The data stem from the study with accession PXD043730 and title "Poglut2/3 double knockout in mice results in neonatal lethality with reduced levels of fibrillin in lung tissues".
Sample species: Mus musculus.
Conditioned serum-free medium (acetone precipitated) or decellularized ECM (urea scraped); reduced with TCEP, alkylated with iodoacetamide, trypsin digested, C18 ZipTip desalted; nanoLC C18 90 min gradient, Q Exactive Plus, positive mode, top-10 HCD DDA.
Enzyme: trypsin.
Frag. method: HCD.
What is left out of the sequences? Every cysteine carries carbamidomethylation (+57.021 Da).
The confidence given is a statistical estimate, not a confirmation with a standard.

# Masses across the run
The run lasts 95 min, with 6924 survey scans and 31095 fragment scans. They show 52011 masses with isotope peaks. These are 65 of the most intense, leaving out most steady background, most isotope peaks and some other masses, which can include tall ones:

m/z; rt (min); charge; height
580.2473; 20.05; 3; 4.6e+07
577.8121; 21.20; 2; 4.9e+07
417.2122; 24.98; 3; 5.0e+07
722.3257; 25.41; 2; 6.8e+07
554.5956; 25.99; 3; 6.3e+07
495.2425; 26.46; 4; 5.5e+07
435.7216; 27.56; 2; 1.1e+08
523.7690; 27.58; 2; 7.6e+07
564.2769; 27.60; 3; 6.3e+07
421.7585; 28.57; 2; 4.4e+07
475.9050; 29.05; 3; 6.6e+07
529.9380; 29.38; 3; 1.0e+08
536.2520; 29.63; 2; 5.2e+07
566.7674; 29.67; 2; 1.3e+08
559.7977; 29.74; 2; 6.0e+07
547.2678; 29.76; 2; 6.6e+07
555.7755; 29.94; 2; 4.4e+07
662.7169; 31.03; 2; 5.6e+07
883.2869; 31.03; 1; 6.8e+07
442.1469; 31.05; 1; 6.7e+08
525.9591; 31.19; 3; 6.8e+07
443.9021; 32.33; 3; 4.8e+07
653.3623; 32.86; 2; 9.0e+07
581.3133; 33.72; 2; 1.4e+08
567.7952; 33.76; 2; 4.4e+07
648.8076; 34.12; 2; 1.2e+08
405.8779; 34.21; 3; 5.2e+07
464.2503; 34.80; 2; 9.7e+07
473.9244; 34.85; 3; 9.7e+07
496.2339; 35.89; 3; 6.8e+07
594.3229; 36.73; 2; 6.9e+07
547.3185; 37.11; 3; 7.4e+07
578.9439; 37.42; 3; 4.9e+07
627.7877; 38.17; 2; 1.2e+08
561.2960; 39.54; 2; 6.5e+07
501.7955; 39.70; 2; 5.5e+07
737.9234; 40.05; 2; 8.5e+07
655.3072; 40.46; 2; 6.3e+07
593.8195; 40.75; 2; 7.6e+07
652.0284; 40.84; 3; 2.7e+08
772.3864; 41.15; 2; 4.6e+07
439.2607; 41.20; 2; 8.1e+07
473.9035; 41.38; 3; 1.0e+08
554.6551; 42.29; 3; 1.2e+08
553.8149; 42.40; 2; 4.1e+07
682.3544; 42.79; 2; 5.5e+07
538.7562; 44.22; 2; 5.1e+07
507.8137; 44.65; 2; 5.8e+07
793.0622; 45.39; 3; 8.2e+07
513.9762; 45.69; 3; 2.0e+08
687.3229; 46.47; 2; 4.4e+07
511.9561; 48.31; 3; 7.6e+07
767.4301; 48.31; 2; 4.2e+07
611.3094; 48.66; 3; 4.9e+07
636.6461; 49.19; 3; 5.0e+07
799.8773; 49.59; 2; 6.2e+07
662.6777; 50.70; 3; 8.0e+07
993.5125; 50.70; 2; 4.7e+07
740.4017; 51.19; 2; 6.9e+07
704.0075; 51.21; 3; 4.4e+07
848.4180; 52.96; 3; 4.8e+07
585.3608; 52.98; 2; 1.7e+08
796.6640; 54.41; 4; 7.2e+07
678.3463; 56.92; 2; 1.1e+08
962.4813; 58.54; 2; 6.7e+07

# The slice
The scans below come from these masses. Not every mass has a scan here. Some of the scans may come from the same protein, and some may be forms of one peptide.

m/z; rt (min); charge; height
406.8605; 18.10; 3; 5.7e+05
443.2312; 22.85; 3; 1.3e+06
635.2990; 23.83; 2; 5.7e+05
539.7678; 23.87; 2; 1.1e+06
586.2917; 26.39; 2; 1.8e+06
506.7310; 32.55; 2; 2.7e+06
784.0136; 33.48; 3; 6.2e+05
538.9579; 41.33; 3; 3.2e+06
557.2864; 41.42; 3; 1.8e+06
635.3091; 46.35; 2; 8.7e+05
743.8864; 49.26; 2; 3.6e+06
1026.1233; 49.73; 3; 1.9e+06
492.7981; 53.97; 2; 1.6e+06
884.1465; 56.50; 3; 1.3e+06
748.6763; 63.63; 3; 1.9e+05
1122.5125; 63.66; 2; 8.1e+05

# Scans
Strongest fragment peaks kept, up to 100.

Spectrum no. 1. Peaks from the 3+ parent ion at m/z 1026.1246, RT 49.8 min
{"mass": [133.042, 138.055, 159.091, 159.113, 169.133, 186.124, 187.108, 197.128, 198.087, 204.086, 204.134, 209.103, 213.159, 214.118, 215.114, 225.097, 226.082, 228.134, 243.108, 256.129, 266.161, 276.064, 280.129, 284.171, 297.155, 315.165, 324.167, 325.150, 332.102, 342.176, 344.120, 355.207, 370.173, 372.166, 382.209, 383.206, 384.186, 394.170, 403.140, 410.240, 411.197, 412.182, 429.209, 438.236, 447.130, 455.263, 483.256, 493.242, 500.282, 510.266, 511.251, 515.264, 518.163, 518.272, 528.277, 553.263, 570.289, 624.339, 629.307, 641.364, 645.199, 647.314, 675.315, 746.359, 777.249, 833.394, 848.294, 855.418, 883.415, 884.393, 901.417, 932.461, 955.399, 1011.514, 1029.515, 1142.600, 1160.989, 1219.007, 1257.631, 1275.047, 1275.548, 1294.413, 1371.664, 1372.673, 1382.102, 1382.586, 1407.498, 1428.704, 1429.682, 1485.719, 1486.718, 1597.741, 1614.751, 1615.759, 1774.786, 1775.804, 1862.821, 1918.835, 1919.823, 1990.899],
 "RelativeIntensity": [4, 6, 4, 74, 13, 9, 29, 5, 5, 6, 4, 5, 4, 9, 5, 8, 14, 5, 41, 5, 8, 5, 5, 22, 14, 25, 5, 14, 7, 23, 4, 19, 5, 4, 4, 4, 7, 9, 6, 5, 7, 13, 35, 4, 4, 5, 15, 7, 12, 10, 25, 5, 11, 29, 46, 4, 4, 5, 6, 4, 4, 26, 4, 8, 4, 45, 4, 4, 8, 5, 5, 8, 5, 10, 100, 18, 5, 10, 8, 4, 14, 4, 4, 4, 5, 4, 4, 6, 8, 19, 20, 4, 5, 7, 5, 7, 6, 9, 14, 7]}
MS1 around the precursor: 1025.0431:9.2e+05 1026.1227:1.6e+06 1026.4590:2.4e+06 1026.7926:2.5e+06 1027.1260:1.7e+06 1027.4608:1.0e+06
Assigned peaks: imm C(cam) 133.04, imm W 159.09, a2+ 159.11, internal-PV-CO 169.13, internal-NV-CO 186.12, b2+ 187.11, internal-PV 197.13, internal-AH 209.10, internal-VI 213.16, internal-NV 214.12, internal-QN-CO 215.11, internal-VQ 228.13, internal-QN 243.11, y2-H2O+ 266.16, internal-DC 276.06, y2+ 284.17, b3-H2O+ 297.16, b3+ 315.17, internal-CGN 332.10, internal-VQN 342.18, internal-GGND 344.12, y3+ 355.21, internal-YAH 372.17, internal-PVW 383.21, internal-CGNA 403.14, b4-H2O+ 411.20, b4-NH3+ 412.18, b4+ 429.21, internal-DCGN 447.13, internal-QNVI 455.26, a5+ 500.28, b5-H2O+ 510.27, b5-NH3+ 511.25, y8++ 515.26, y4+ 518.27, b5+ 528.28, b6-NH3+ 624.34, b6+ 641.36, y5+ 647.31, internal-PVWEY 675.32, y6+ 833.39, y7+ 932.46, y8-H2O+ 1011.51, y8+ 1029.52, y9+ 1142.60, y21++ 1160.99, y10+ 1257.63, y23++ 1275.05, y11+ 1371.66, y11+ isotope 1372.67, y13+ 1485.72, y13+ isotope 1486.72, y14-NH3+ 1597.74, y14+ 1614.75, y14+ isotope 1615.76, y15+ 1774.79, y15+ isotope 1775.80, y17+ 1918.84, y17+ isotope 1919.82
First choice: SVQNVIDCGNAGSCEGGNDLPVWEYAHK
Reliability: 0.99
Next best: -
From: Cathepsin Z (Ctsz, Q9WUU7)

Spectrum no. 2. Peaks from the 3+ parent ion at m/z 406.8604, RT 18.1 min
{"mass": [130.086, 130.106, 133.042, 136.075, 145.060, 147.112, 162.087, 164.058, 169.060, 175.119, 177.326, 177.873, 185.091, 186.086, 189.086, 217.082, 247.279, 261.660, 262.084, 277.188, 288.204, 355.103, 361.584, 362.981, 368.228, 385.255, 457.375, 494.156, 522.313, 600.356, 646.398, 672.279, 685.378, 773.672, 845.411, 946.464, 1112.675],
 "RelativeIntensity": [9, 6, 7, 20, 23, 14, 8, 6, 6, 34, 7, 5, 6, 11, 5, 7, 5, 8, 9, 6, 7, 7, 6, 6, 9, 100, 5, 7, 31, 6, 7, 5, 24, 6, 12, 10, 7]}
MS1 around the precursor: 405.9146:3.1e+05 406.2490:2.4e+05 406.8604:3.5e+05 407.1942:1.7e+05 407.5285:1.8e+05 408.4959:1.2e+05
Assigned peaks: imm C(cam) 133.04, imm Y 136.08, b2+ 145.06, y1+ 175.12, internal-GQ 186.09, y4++ 261.66, internal-TC 262.08, y2+ 288.20, y3-NH3+ 368.23, y3+ 385.26, y4+ 522.31, y5+ 685.38, y6+ 845.41, y7+ 946.46
First choice: SGQTCYHPIR
Reliability: 0.99
Next best: -
From: Cathepsin Z (Ctsz, Q9WUU7)

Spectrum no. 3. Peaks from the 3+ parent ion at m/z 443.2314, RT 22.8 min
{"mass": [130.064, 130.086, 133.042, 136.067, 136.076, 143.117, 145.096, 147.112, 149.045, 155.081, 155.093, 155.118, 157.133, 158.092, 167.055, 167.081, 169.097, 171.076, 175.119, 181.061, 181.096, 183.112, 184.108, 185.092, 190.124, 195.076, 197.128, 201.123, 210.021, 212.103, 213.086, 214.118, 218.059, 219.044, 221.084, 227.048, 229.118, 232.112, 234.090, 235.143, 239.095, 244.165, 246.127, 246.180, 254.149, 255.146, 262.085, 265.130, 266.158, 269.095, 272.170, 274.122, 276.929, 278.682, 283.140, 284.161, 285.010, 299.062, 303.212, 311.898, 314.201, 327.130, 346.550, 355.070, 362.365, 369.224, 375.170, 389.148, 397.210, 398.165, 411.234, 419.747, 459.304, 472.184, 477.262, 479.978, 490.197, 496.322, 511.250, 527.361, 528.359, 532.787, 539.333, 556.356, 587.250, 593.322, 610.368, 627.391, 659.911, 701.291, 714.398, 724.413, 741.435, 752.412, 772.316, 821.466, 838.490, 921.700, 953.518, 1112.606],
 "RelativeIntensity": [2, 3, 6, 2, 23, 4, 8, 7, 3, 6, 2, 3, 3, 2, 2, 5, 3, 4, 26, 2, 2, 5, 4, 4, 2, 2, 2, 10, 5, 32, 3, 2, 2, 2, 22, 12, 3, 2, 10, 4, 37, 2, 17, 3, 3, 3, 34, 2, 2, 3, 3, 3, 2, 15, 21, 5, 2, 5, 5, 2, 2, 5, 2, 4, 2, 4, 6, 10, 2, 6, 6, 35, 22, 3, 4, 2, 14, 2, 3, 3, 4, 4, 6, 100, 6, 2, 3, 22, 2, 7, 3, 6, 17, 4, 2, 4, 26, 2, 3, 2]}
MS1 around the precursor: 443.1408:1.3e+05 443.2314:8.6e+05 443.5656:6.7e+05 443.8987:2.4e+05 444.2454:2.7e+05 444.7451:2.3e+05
Assigned peaks: imm C(cam) 133.04, internal-PG 155.08, y1-NH3+ 158.09, internal-AP 169.10, y1+ 175.12, internal-PN-CO 184.11, internal-DP-CO 185.09, internal-LD-CO 201.12, internal-PN 212.10, internal-DP 213.09, internal-LD 229.12, a2+ 234.09, internal-CL-CO 246.13, internal-PGV 254.15, b2+ 262.09, internal-CL 274.12, y5++ 278.68, internal-PNA 283.14, y2+ 303.21, y6++ 314.20, internal-DPN 327.13, b3+ 375.17, internal-CLD 389.15, internal-DPNA 398.17, y8-NH3++ 411.23, y8++ 419.75, y4+ 459.30, b4-H2O+ 472.18, y9++ 477.26, b4+ 490.20, y5-NH3+ 539.33, y5+ 556.36, b5+ 587.25, y6-NH3+ 610.37, y6+ 627.39, b6+ 701.29, y7-NH3+ 724.41, y7+ 741.44, y8-NH3+ 821.47, y8+ 838.49, y9+ 953.52
First choice: TCLDPNAPGVKR
Reliability: 0.99
Next best: -
From: Chemokine subfamily B Cys-X-Cys (Ppbp, Q9EQI5)

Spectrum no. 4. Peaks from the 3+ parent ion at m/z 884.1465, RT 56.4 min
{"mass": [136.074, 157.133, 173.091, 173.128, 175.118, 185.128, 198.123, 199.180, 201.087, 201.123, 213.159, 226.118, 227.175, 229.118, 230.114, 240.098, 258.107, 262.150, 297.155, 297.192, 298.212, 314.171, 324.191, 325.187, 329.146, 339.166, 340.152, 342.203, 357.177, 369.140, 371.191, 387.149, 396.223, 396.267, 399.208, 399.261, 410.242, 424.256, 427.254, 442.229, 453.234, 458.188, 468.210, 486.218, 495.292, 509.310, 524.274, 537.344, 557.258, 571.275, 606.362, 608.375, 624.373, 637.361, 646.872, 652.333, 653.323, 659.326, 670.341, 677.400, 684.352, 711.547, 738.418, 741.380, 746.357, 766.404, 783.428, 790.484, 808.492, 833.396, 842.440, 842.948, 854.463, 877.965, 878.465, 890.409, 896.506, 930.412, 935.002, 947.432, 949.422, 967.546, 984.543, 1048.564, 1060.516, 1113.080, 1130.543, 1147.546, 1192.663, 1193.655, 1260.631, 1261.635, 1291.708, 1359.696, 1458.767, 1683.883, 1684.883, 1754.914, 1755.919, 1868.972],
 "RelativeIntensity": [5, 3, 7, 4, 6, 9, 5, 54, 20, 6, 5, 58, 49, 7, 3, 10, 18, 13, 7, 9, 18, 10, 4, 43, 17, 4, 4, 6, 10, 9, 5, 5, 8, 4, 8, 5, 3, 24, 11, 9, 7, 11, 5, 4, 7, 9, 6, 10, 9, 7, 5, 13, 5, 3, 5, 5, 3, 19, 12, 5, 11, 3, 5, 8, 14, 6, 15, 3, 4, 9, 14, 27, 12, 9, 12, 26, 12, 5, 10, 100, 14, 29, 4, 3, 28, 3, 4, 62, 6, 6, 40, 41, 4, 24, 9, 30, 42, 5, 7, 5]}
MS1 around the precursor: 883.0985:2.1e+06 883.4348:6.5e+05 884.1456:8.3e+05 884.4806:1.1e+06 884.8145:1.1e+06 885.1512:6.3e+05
Assigned peaks: imm Y 136.07, internal-LA-CO 157.13, internal-AE-CO 173.09, internal-LS-CO 173.13, y1+ 175.12, internal-LA 185.13, internal-PQ-CO 198.12, a2+ 199.18, internal-AE 201.09, internal-LS 201.12, internal-VL 213.16, internal-PQ 226.12, b2+ 227.18, internal-EV 229.12, internal-EQ-CO 230.11, internal-EQ-H2O 240.10, internal-EQ 258.11, y2+ 262.15, internal-APQ 297.16, b3+ 298.21, internal-LAE 314.17, internal-EVL-H2O 324.19, internal-PQV 325.19, internal-AEQ 329.15, internal-QEV-H2O 339.17, internal-EVL 342.20, internal-QEV 357.18, internal-EQE-H2O 369.14, internal-EQE 387.15, internal-APQV 396.22, y3+ 399.21, a4+ 399.26, internal-LAPQ 410.24, internal-PQVV 424.26, b4+ 427.25, internal-LAEQ 442.23, internal-AEQE 458.19, internal-EQEV 486.22, internal-PQVVLS 624.37, y5+ 659.33, b6+ 684.35, y6+ 746.36, b7-NH3+ 766.40, b7+ 783.43, y7+ 833.40, y16++ 842.44, y16++ isotope 842.95, y17++ 877.97, parent-NH3+++ 878.47, y8+ 890.41, b8+ 896.51, y9-NH3+ 930.41, y9+ 947.43, b9+ 967.55, y20++ 1048.56, y10+ 1060.52, y11+ 1147.55, b11+ 1192.66, y12+ 1260.63, y12+ isotope 1261.64, b12+ 1291.71, y13+ 1359.70, y14+ 1458.77, y16+ 1683.88, y16+ isotope 1684.88, y17+ 1754.91, y17+ isotope 1755.92
First choice: LLAEQEVLAPQVVLSLGGSSPYHSR
Reliability: 0.99
Next best: -
From: Lysosomal alpha-mannosidase (Man2b1, O09159)

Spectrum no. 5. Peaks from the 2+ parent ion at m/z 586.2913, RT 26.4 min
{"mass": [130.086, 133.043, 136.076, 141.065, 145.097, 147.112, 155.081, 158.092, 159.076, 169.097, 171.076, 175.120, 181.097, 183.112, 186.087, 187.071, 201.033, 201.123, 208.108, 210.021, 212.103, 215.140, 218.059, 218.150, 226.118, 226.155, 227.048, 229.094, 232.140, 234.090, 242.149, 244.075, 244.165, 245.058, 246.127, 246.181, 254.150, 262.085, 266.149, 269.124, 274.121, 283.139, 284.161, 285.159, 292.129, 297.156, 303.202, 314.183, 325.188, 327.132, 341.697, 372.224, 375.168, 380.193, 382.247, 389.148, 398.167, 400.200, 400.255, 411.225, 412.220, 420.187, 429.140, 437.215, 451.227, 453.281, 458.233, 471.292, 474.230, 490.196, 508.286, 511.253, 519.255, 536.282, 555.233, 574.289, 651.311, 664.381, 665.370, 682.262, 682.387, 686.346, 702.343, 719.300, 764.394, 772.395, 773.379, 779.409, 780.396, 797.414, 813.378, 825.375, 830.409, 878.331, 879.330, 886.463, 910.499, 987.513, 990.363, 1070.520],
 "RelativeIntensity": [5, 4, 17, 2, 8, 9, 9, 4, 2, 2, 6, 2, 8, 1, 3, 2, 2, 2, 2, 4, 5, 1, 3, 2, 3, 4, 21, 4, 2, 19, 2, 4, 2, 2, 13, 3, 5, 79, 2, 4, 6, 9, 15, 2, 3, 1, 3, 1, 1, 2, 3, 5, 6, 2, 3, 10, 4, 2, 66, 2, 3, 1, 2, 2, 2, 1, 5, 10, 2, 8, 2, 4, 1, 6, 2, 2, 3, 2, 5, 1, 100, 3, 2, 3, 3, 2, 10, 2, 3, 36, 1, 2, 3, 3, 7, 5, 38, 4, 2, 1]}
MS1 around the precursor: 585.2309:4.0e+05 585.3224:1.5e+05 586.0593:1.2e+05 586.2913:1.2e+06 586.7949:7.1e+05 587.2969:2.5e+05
Relative to scan 3, this peptide measures about 156.10 Da lighter. Shared peaks include that scan's b2+, b3+ and b4+. Shifted by that mass: scan 3's y2+ to 147.11 (y1+ here), y4+ to 303.20 (y3+ here), y5+ to 400.26 (y4+ here), y6+ to 471.29 (y5+ here), y8+ to 682.39 (y7+ here).
Assigned peaks: y1-NH3+ 130.09, imm C(cam) 133.04, y1+ 147.11, internal-PG 155.08, internal-NA-CO 158.09, internal-AP 169.10, internal-NA 186.09, internal-PN 212.10, internal-APG 226.12, a2+ 234.09, b2-H2O+ 244.08, internal-CL-CO 246.13, y2+ 246.18, internal-PGV 254.15, b2+ 262.09, internal-CL 274.12, internal-PNA 283.14, y3+ 303.20, internal-APGV 325.19, internal-DPN 327.13, y7++ 341.70, b3+ 375.17, internal-PNAP 380.19, y4-H2O+ 382.25, internal-CLD 389.15, internal-DPNA 398.17, y4+ 400.26, internal-PNAPG 437.22, y5+ 471.29, b4+ 490.20, internal-PNAPGV 536.28, y7+ 682.39, y8-H2O+ 779.41, y8+ 797.41, y9+ 910.50, y10+ 1070.52
First choice: TCLDPNAPGVK
Reliability: 0.99
Next best: -
From: Chemokine subfamily B Cys-X-Cys (Ppbp, Q9EQI5)

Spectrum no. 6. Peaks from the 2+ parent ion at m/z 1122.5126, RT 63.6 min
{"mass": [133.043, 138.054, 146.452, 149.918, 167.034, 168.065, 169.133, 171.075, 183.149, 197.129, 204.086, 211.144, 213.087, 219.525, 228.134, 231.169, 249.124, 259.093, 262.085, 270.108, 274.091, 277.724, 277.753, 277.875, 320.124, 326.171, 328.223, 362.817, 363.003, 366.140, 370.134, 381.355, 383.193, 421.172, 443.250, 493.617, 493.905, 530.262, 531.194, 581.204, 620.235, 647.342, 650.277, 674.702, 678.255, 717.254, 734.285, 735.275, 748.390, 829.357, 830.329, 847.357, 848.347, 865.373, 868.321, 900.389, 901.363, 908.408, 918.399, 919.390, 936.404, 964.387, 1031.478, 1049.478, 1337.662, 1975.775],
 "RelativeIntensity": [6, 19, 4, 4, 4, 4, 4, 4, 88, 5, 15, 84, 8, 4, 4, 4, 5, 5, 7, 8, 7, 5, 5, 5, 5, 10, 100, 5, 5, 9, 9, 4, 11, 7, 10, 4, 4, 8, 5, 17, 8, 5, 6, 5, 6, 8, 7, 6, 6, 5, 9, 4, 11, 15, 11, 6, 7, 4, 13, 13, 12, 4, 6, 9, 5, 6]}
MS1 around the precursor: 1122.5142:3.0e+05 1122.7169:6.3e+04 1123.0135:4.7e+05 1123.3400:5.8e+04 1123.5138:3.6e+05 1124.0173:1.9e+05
Assigned peaks: imm C(cam) 133.04, y2+ 231.17, internal-GDP 270.11, internal-FGD 320.12, internal-DPI 326.17, y3+ 328.22, b5-H2O+ 370.13, internal-GDPI 383.19, internal-TFGD 421.17, y4+ 443.25, b7-H2O+ 620.24, y6+ 647.34, b8-H2O+ 734.29, y7+ 748.39, b9-H2O+ 847.36, b9-NH3+ 848.35, b9+ 865.37, y8+ 908.41, b10-H2O+ 918.40, b10-NH3+ 919.39, b10+ 936.40, b11-H2O+ 1031.48, b11+ 1049.48
First choice: GGTGDSYNLAIESACTFGDPIV
Reliability: 0.90
Next best: -
From: Cathepsin Z (Ctsz, Q9WUU7)

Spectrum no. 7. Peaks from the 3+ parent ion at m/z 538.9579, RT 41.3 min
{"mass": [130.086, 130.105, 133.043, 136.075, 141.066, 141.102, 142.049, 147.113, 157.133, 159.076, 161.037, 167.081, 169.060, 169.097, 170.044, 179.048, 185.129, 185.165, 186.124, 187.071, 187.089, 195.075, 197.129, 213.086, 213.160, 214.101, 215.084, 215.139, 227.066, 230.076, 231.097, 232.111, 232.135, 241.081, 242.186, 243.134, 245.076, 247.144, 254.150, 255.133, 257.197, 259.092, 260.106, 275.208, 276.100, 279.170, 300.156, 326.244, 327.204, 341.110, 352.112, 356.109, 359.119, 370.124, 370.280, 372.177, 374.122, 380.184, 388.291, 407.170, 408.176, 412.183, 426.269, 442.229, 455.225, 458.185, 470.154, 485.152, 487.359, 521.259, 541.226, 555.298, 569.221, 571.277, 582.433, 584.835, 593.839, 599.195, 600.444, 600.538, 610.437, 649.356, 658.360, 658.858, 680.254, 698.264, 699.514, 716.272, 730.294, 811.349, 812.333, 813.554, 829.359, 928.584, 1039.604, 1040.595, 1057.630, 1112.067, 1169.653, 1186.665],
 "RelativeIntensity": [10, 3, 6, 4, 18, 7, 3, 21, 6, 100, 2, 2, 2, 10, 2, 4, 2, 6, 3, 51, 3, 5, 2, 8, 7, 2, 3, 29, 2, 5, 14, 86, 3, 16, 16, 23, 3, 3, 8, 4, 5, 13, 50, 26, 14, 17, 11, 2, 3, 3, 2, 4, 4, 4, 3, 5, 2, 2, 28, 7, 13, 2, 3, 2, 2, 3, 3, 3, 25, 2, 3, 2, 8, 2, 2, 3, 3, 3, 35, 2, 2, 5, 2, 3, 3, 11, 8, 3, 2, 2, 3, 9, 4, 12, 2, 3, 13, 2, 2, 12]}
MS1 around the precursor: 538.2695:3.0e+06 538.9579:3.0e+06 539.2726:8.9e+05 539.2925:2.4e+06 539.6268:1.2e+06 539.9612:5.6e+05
Assigned peaks: y1-NH3+ 130.09, y1+ 147.11, internal-AL-CO 157.13, a2+ 159.08, b2-H2O+ 169.06, internal-AL 185.13, internal-VL-CO 185.17, b2+ 187.07, internal-VL 213.16, internal-LE-CO 215.14, internal-ED-H2O 227.07, internal-DN 230.08, internal-EE-CO 231.10, internal-EE-H2O 241.08, internal-LK 242.19, internal-LE 243.13, internal-ED 245.08, y2-H2O+ 257.20, internal-EE 259.09, y2+ 275.21, b3+ 300.16, internal-LVL 326.24, internal-NVL 327.20, internal-EDN-H2O 341.11, internal-EED-H2O 356.11, internal-EDN 359.12, y3-H2O+ 370.28, internal-LEE 372.18, internal-EED 374.12, y3+ 388.29, internal-NVLV 426.27, internal-DNVL 442.23, internal-EDNV 458.19, y4+ 487.36, y10-H2O++ 584.84, y10++ 593.84, y5+ 600.44, y11-H2O++ 649.36, y11++ 658.36, y11++ isotope 658.86, y6+ 699.51, y7+ 813.55, y8+ 928.58, y9-H2O+ 1039.60, y9-NH3+ 1040.60, y9+ 1057.63, y10-NH3+ 1169.65, y10+ 1186.67
First choice: DALEEEDNVLVLKK
Reliability: 0.99
Next best: -
From: Protein disulfide-isomerase (P4hb, P09103)

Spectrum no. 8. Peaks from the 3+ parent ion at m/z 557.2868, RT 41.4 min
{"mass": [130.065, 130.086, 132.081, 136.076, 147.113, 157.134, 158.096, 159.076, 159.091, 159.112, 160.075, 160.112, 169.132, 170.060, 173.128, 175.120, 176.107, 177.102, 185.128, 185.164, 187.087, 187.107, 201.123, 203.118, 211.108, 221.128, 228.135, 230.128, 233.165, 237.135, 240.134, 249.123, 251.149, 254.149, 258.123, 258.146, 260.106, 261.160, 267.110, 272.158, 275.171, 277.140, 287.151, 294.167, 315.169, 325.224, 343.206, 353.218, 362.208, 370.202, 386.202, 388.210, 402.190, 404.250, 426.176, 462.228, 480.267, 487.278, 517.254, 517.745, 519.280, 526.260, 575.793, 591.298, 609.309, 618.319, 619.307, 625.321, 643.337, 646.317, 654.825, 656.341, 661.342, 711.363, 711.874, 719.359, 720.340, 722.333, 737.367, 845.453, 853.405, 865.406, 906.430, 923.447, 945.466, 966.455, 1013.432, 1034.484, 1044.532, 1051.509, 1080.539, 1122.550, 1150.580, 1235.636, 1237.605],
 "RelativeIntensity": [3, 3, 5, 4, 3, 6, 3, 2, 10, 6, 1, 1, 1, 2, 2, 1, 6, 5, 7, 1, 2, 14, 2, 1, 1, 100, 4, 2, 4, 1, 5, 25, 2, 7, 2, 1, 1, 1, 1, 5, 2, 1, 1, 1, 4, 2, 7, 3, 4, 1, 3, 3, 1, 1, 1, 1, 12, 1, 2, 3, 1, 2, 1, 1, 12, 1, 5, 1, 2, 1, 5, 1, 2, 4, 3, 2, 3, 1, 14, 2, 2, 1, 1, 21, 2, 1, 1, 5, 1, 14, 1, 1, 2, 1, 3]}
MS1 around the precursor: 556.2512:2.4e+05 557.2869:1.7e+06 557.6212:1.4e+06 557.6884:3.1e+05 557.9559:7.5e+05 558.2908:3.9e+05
Assigned peaks: internal-LA-CO 157.13, internal-AS 159.08, imm W 159.09, internal-LA 185.13, y2+ 187.11, a2+ 221.13, internal-VQ 228.14, internal-FL-CO 233.17, internal-ASV-H2O 240.13, b2+ 249.12, internal-LAS-H2O 254.15, internal-ASV 258.15, internal-FL 261.16, internal-EH 267.11, internal-LAS 272.16, internal-HR 294.17, y3+ 343.21, b3+ 362.21, internal-ASVQ 386.20, y7++ 462.23, y4+ 480.27, y8-H2O++ 517.25, y8-NH3++ 517.75, y8++ 526.26, y9++ 575.79, y5-H2O+ 591.30, y5+ 609.31, y10++ 619.31, y11-NH3++ 646.32, y11++ 654.83, y12++ 711.36, y6-H2O+ 719.36, y6-NH3+ 720.34, y6+ 737.37, y7+ 923.45, y8-NH3+ 1034.48, y8+ 1051.51, y9+ 1150.58, y10+ 1237.61
First choice: TFLASVQWQEHRPA
Reliability: 0.99
Next best: -
From: Lysosomal alpha-mannosidase (Man2b1, O09159)

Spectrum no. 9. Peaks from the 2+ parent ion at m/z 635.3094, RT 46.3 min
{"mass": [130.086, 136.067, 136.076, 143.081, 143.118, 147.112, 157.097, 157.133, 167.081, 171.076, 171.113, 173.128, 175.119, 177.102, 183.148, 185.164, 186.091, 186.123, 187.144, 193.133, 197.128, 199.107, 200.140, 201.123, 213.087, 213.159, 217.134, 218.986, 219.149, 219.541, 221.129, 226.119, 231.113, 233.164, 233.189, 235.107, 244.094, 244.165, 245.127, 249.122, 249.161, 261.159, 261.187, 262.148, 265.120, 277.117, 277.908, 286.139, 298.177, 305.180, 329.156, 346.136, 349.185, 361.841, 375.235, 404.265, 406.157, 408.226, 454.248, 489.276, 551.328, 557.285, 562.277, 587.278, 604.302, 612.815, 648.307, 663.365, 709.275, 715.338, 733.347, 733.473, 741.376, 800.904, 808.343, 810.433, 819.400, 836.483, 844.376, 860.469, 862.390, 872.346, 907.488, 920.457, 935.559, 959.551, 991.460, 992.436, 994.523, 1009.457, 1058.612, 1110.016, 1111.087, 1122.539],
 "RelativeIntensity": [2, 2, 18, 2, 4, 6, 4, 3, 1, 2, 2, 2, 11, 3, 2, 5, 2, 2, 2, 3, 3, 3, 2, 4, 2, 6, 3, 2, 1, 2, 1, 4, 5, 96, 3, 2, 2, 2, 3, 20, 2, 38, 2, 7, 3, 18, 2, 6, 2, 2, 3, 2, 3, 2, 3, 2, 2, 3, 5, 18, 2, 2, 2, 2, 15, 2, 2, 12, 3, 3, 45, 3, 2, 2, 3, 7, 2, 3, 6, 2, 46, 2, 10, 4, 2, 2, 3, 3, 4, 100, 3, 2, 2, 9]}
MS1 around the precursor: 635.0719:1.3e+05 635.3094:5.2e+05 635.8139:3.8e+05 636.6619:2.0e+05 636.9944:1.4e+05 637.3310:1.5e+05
Assigned peaks: internal-LS-CO 173.13, y1+ 175.12, internal-LS 201.12, a2+ 233.16, y2-NH3+ 245.13, internal-FE-CO 249.12, b2+ 261.16, y2+ 262.15, internal-FE 277.12, y3+ 375.24, internal-FEE 406.16, b3+ 408.23, y4+ 489.28, y5-NH3+ 587.28, y5+ 604.30, b5-H2O+ 648.31, y6-H2O+ 715.34, y6+ 733.35, y7-H2O+ 844.38, y7+ 862.39, y8-NH3+ 992.44, y8+ 1009.46, y9+ 1122.54
First choice: FLFEEDNLSR
Reliability: 0.99
Next best: -
From: Matrilin-2 (Matn2, O08746)

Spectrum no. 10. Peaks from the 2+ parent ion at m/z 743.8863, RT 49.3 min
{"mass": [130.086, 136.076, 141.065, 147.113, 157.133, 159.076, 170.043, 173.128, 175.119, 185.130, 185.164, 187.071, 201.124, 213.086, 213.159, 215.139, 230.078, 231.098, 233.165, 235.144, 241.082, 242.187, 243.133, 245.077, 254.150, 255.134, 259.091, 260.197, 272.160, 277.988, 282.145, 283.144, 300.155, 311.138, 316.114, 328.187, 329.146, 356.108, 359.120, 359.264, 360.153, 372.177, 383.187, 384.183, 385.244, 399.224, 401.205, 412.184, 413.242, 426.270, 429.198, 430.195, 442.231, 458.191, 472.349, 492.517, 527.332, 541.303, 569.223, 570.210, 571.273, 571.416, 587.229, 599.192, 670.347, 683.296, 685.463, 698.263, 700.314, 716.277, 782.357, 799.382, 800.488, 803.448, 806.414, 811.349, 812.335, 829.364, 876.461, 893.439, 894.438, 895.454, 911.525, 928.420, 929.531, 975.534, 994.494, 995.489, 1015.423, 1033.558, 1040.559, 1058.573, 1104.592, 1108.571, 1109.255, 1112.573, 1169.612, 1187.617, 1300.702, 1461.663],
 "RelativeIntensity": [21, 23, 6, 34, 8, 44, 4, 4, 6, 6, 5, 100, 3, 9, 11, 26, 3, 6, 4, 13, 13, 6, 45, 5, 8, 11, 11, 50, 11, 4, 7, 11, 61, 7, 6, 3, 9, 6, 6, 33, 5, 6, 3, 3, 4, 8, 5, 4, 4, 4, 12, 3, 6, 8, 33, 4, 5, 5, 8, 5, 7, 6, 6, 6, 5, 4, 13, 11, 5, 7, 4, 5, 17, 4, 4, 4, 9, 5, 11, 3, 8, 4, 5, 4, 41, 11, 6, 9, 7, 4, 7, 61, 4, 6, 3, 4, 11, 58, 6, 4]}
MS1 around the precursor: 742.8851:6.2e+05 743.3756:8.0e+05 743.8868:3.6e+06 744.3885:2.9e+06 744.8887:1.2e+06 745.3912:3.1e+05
Against scan 7, this peptide measures about 128.09 Da lighter. Recurring here: scan 7's b2+, b3+ and y1+. Shifted by that mass: that scan's y3+ to 260.20 (y2+ here), y4+ to 359.26 (y3+ here), y5+ to 472.35 (y4+ here), y6+ to 571.42 (y5+ here), y7+ to 685.46 (y6+ here).
Assigned peaks: y1-NH3+ 130.09, y1+ 147.11, internal-AL-CO 157.13, a2+ 159.08, internal-AL 185.13, internal-VL-CO 185.16, b2+ 187.07, internal-VL 213.16, internal-LE-CO 215.14, internal-DN 230.08, internal-EE-CO 231.10, internal-EE-H2O 241.08, y2-H2O+ 242.19, internal-LE 243.13, internal-ED 245.08, internal-EE 259.09, y2+ 260.20, a3+ 272.16, b3-H2O+ 282.15, b3+ 300.16, internal-DNV 329.15, internal-EDN 359.12, y3+ 359.26, internal-LEE 372.18, a4+ 401.21, internal-NVLV 426.27, b4+ 429.20, internal-DNVL 442.23, internal-EDNV 458.19, y4+ 472.35, y5+ 571.42, y6+ 685.46, y7+ 800.49, y8-H2O+ 911.53, y8+ 929.53, b9+ 1015.42, y9-H2O+ 1040.56, y9+ 1058.57, y10-H2O+ 1169.61, y10+ 1187.62, y11+ 1300.70
First choice: DALEEEDNVLVLK
Reliability: 0.99
Next best: -
From: Protein disulfide-isomerase (P4hb, P09103)

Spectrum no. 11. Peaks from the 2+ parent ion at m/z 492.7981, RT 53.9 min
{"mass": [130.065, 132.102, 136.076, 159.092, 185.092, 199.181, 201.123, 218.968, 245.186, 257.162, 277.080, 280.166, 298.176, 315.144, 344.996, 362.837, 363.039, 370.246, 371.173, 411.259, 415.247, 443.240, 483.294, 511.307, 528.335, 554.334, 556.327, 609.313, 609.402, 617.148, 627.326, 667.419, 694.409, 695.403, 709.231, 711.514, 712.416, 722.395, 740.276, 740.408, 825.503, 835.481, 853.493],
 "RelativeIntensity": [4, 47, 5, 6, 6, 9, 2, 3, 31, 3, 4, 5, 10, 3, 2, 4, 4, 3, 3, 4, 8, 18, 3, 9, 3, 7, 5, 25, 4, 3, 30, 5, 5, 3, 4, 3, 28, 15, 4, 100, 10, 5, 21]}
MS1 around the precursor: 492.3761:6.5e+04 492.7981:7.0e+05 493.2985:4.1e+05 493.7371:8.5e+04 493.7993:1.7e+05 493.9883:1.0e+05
Assigned peaks: y1+ 132.10, imm W 159.09, internal-PS 185.09, internal-SI 201.12, y2+ 245.19, b3+ 257.16, internal-PSI-H2O 280.17, internal-PSI 298.18, internal-GAW 315.14, internal-WPS 371.17, internal-PSIL 411.26, a4+ 415.25, b4+ 443.24, b6-H2O+ 609.31, b6+ 627.33, a7+ 712.42, b7-H2O+ 722.40, b7+ 740.41, a8+ 825.50, b8-H2O+ 835.48, b8+ 853.49
First choice: KGAWPSILL
Reliability: 0.99
Next best: -
From: Cathepsin Z (Ctsz, Q9WUU7)

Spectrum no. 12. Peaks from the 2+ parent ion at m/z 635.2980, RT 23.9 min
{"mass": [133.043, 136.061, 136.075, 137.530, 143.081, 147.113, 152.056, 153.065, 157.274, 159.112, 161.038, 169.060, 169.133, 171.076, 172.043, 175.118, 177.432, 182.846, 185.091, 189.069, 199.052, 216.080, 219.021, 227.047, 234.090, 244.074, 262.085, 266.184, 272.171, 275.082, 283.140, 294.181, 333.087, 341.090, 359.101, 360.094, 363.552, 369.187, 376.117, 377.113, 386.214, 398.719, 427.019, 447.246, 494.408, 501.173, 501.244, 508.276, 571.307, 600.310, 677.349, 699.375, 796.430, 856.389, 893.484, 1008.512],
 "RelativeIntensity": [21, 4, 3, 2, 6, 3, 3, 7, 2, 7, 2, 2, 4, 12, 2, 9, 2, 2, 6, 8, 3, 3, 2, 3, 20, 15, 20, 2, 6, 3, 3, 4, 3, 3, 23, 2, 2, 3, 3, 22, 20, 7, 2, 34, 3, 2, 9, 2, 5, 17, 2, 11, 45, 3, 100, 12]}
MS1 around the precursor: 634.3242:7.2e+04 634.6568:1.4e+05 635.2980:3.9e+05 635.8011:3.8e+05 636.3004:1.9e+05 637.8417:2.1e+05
Assigned peaks: a1+ 133.04, y1+ 175.12, a2+ 234.09, b2-H2O+ 244.07, b2+ 262.09, y2+ 272.17, internal-PPV 294.18, b3-H2O+ 359.10, y3-NH3+ 369.19, b3+ 377.11, y3+ 386.21, y7++ 398.72, y8++ 447.25, y4+ 501.24, internal-PPVVD 508.28, y5+ 600.31, y6+ 699.38, y7+ 796.43, y8+ 893.48, y9+ 1008.51
First choice: CTDPPVVDNPR
Reliability: 0.99
Next best: -
From: Lysosomal alpha-mannosidase (Man2b1, O09159)

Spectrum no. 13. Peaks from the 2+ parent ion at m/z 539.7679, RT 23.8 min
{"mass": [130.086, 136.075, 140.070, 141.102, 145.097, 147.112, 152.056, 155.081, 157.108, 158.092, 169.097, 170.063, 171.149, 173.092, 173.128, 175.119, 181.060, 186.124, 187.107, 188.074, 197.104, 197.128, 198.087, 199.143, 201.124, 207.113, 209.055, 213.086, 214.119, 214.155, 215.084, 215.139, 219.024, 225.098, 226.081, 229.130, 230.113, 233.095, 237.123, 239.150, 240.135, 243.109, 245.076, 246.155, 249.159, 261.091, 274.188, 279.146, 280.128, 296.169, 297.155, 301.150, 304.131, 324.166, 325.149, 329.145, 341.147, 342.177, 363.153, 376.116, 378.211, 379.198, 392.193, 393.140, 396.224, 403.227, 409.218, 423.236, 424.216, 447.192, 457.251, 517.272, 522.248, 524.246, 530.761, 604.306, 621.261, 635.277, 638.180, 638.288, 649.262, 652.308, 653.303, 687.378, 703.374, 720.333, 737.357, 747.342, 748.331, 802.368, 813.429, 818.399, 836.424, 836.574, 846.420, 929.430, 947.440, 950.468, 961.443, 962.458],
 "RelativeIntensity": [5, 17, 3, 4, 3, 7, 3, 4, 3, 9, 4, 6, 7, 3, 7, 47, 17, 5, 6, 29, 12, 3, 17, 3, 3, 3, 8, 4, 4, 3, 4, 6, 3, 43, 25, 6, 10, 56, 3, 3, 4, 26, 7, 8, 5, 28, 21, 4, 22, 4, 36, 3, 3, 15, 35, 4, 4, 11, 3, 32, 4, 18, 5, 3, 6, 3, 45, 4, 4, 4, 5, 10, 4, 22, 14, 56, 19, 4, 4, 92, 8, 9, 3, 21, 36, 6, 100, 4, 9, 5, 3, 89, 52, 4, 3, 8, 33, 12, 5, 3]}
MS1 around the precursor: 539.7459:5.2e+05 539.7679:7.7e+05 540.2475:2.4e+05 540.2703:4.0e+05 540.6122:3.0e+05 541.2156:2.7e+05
Assigned peaks: imm Y 136.08, y1-H2O+ 157.11, y1-NH3+ 158.09, internal-VV-CO 171.15, y1+ 175.12, internal-NV-CO 186.12, internal-VV 199.14, internal-NV 214.12, b2-H2O+ 225.10, b2-NH3+ 226.08, y2-NH3+ 229.13, b2+ 243.11, y2+ 246.16, b3-H2O+ 324.17, b3-NH3+ 325.15, internal-VND 329.15, b3+ 342.18, y3-NH3+ 392.19, internal-NDY 393.14, y3+ 409.22, b4-H2O+ 423.24, b4-NH3+ 424.22, y4+ 524.25, parent-H2O++ 530.76, y5-NH3+ 621.26, y5+ 638.29, b6-H2O+ 652.31, y6-NH3+ 720.33, y6+ 737.36, y7+ 836.42, y8+ 950.47
First choice: QNVVNDYAR
Reliability: 0.99
Next best: -
From: Lysosomal alpha-mannosidase (Man2b1, O09159)
Another precursor seems to contribute: MEDVSNEVR/2 at m/z 539.75, with b2+ 261.09, y2+ 274.19, b3+ 376.12, y3+ 403.23, y4+ 517.27, y5+ 604.31, y6+ 703.37, y7+ 818.40, y8+ 947.44

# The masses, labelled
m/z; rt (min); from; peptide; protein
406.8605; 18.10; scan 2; SGQTCYHPIR; Ctsz
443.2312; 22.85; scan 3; TCLDPNAPGVKR; Ppbp
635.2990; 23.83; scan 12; CTDPPVVDNPR; Man2b1
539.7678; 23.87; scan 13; QNVVNDYAR; Man2b1
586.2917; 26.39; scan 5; TCLDPNAPGVK; Ppbp
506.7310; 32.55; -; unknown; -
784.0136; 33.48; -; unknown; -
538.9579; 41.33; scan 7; DALEEEDNVLVLKK; P4hb
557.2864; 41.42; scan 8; TFLASVQWQEHRPA; Man2b1
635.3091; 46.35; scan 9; FLFEEDNLSR; Matn2
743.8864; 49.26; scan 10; DALEEEDNVLVLK; P4hb
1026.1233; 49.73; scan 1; SVQNVIDCGNAGSCEGGNDLPVWEYAHK; Ctsz
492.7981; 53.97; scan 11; KGAWPSILL; Ctsz
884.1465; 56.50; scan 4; LLAEQEVLAPQVVLSLGGSSPYHSR; Man2b1
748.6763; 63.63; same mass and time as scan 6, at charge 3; GGTGDSYNLAIESACTFGDPIV; Ctsz
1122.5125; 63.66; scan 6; GGTGDSYNLAIESACTFGDPIV; Ctsz

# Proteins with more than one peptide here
- Scans 1, 2, 6 and 11: 4 peptides of Cathepsin Z (Ctsz, Q9WUU7). These scans cover residues 31-40, 112-148 and 285-306 of its 306 residues.
- Scans 3 and 5: 2 peptides of Chemokine subfamily B Cys-X-Cys (Ppbp, Q9EQI5). These scans cover residues 93-104 of its 113 residues.
- Scans 4, 8, 12 and 13: 4 peptides of Lysosomal alpha-mannosidase (Man2b1, O09159). These scans cover residues 273-283, 455-463, 859-883 and 1000-1013 of its 1013 residues.
- Scans 7 and 10: 2 peptides of Protein disulfide-isomerase (P4hb, P09103). These scans cover residues 20-33 of its 509 residues.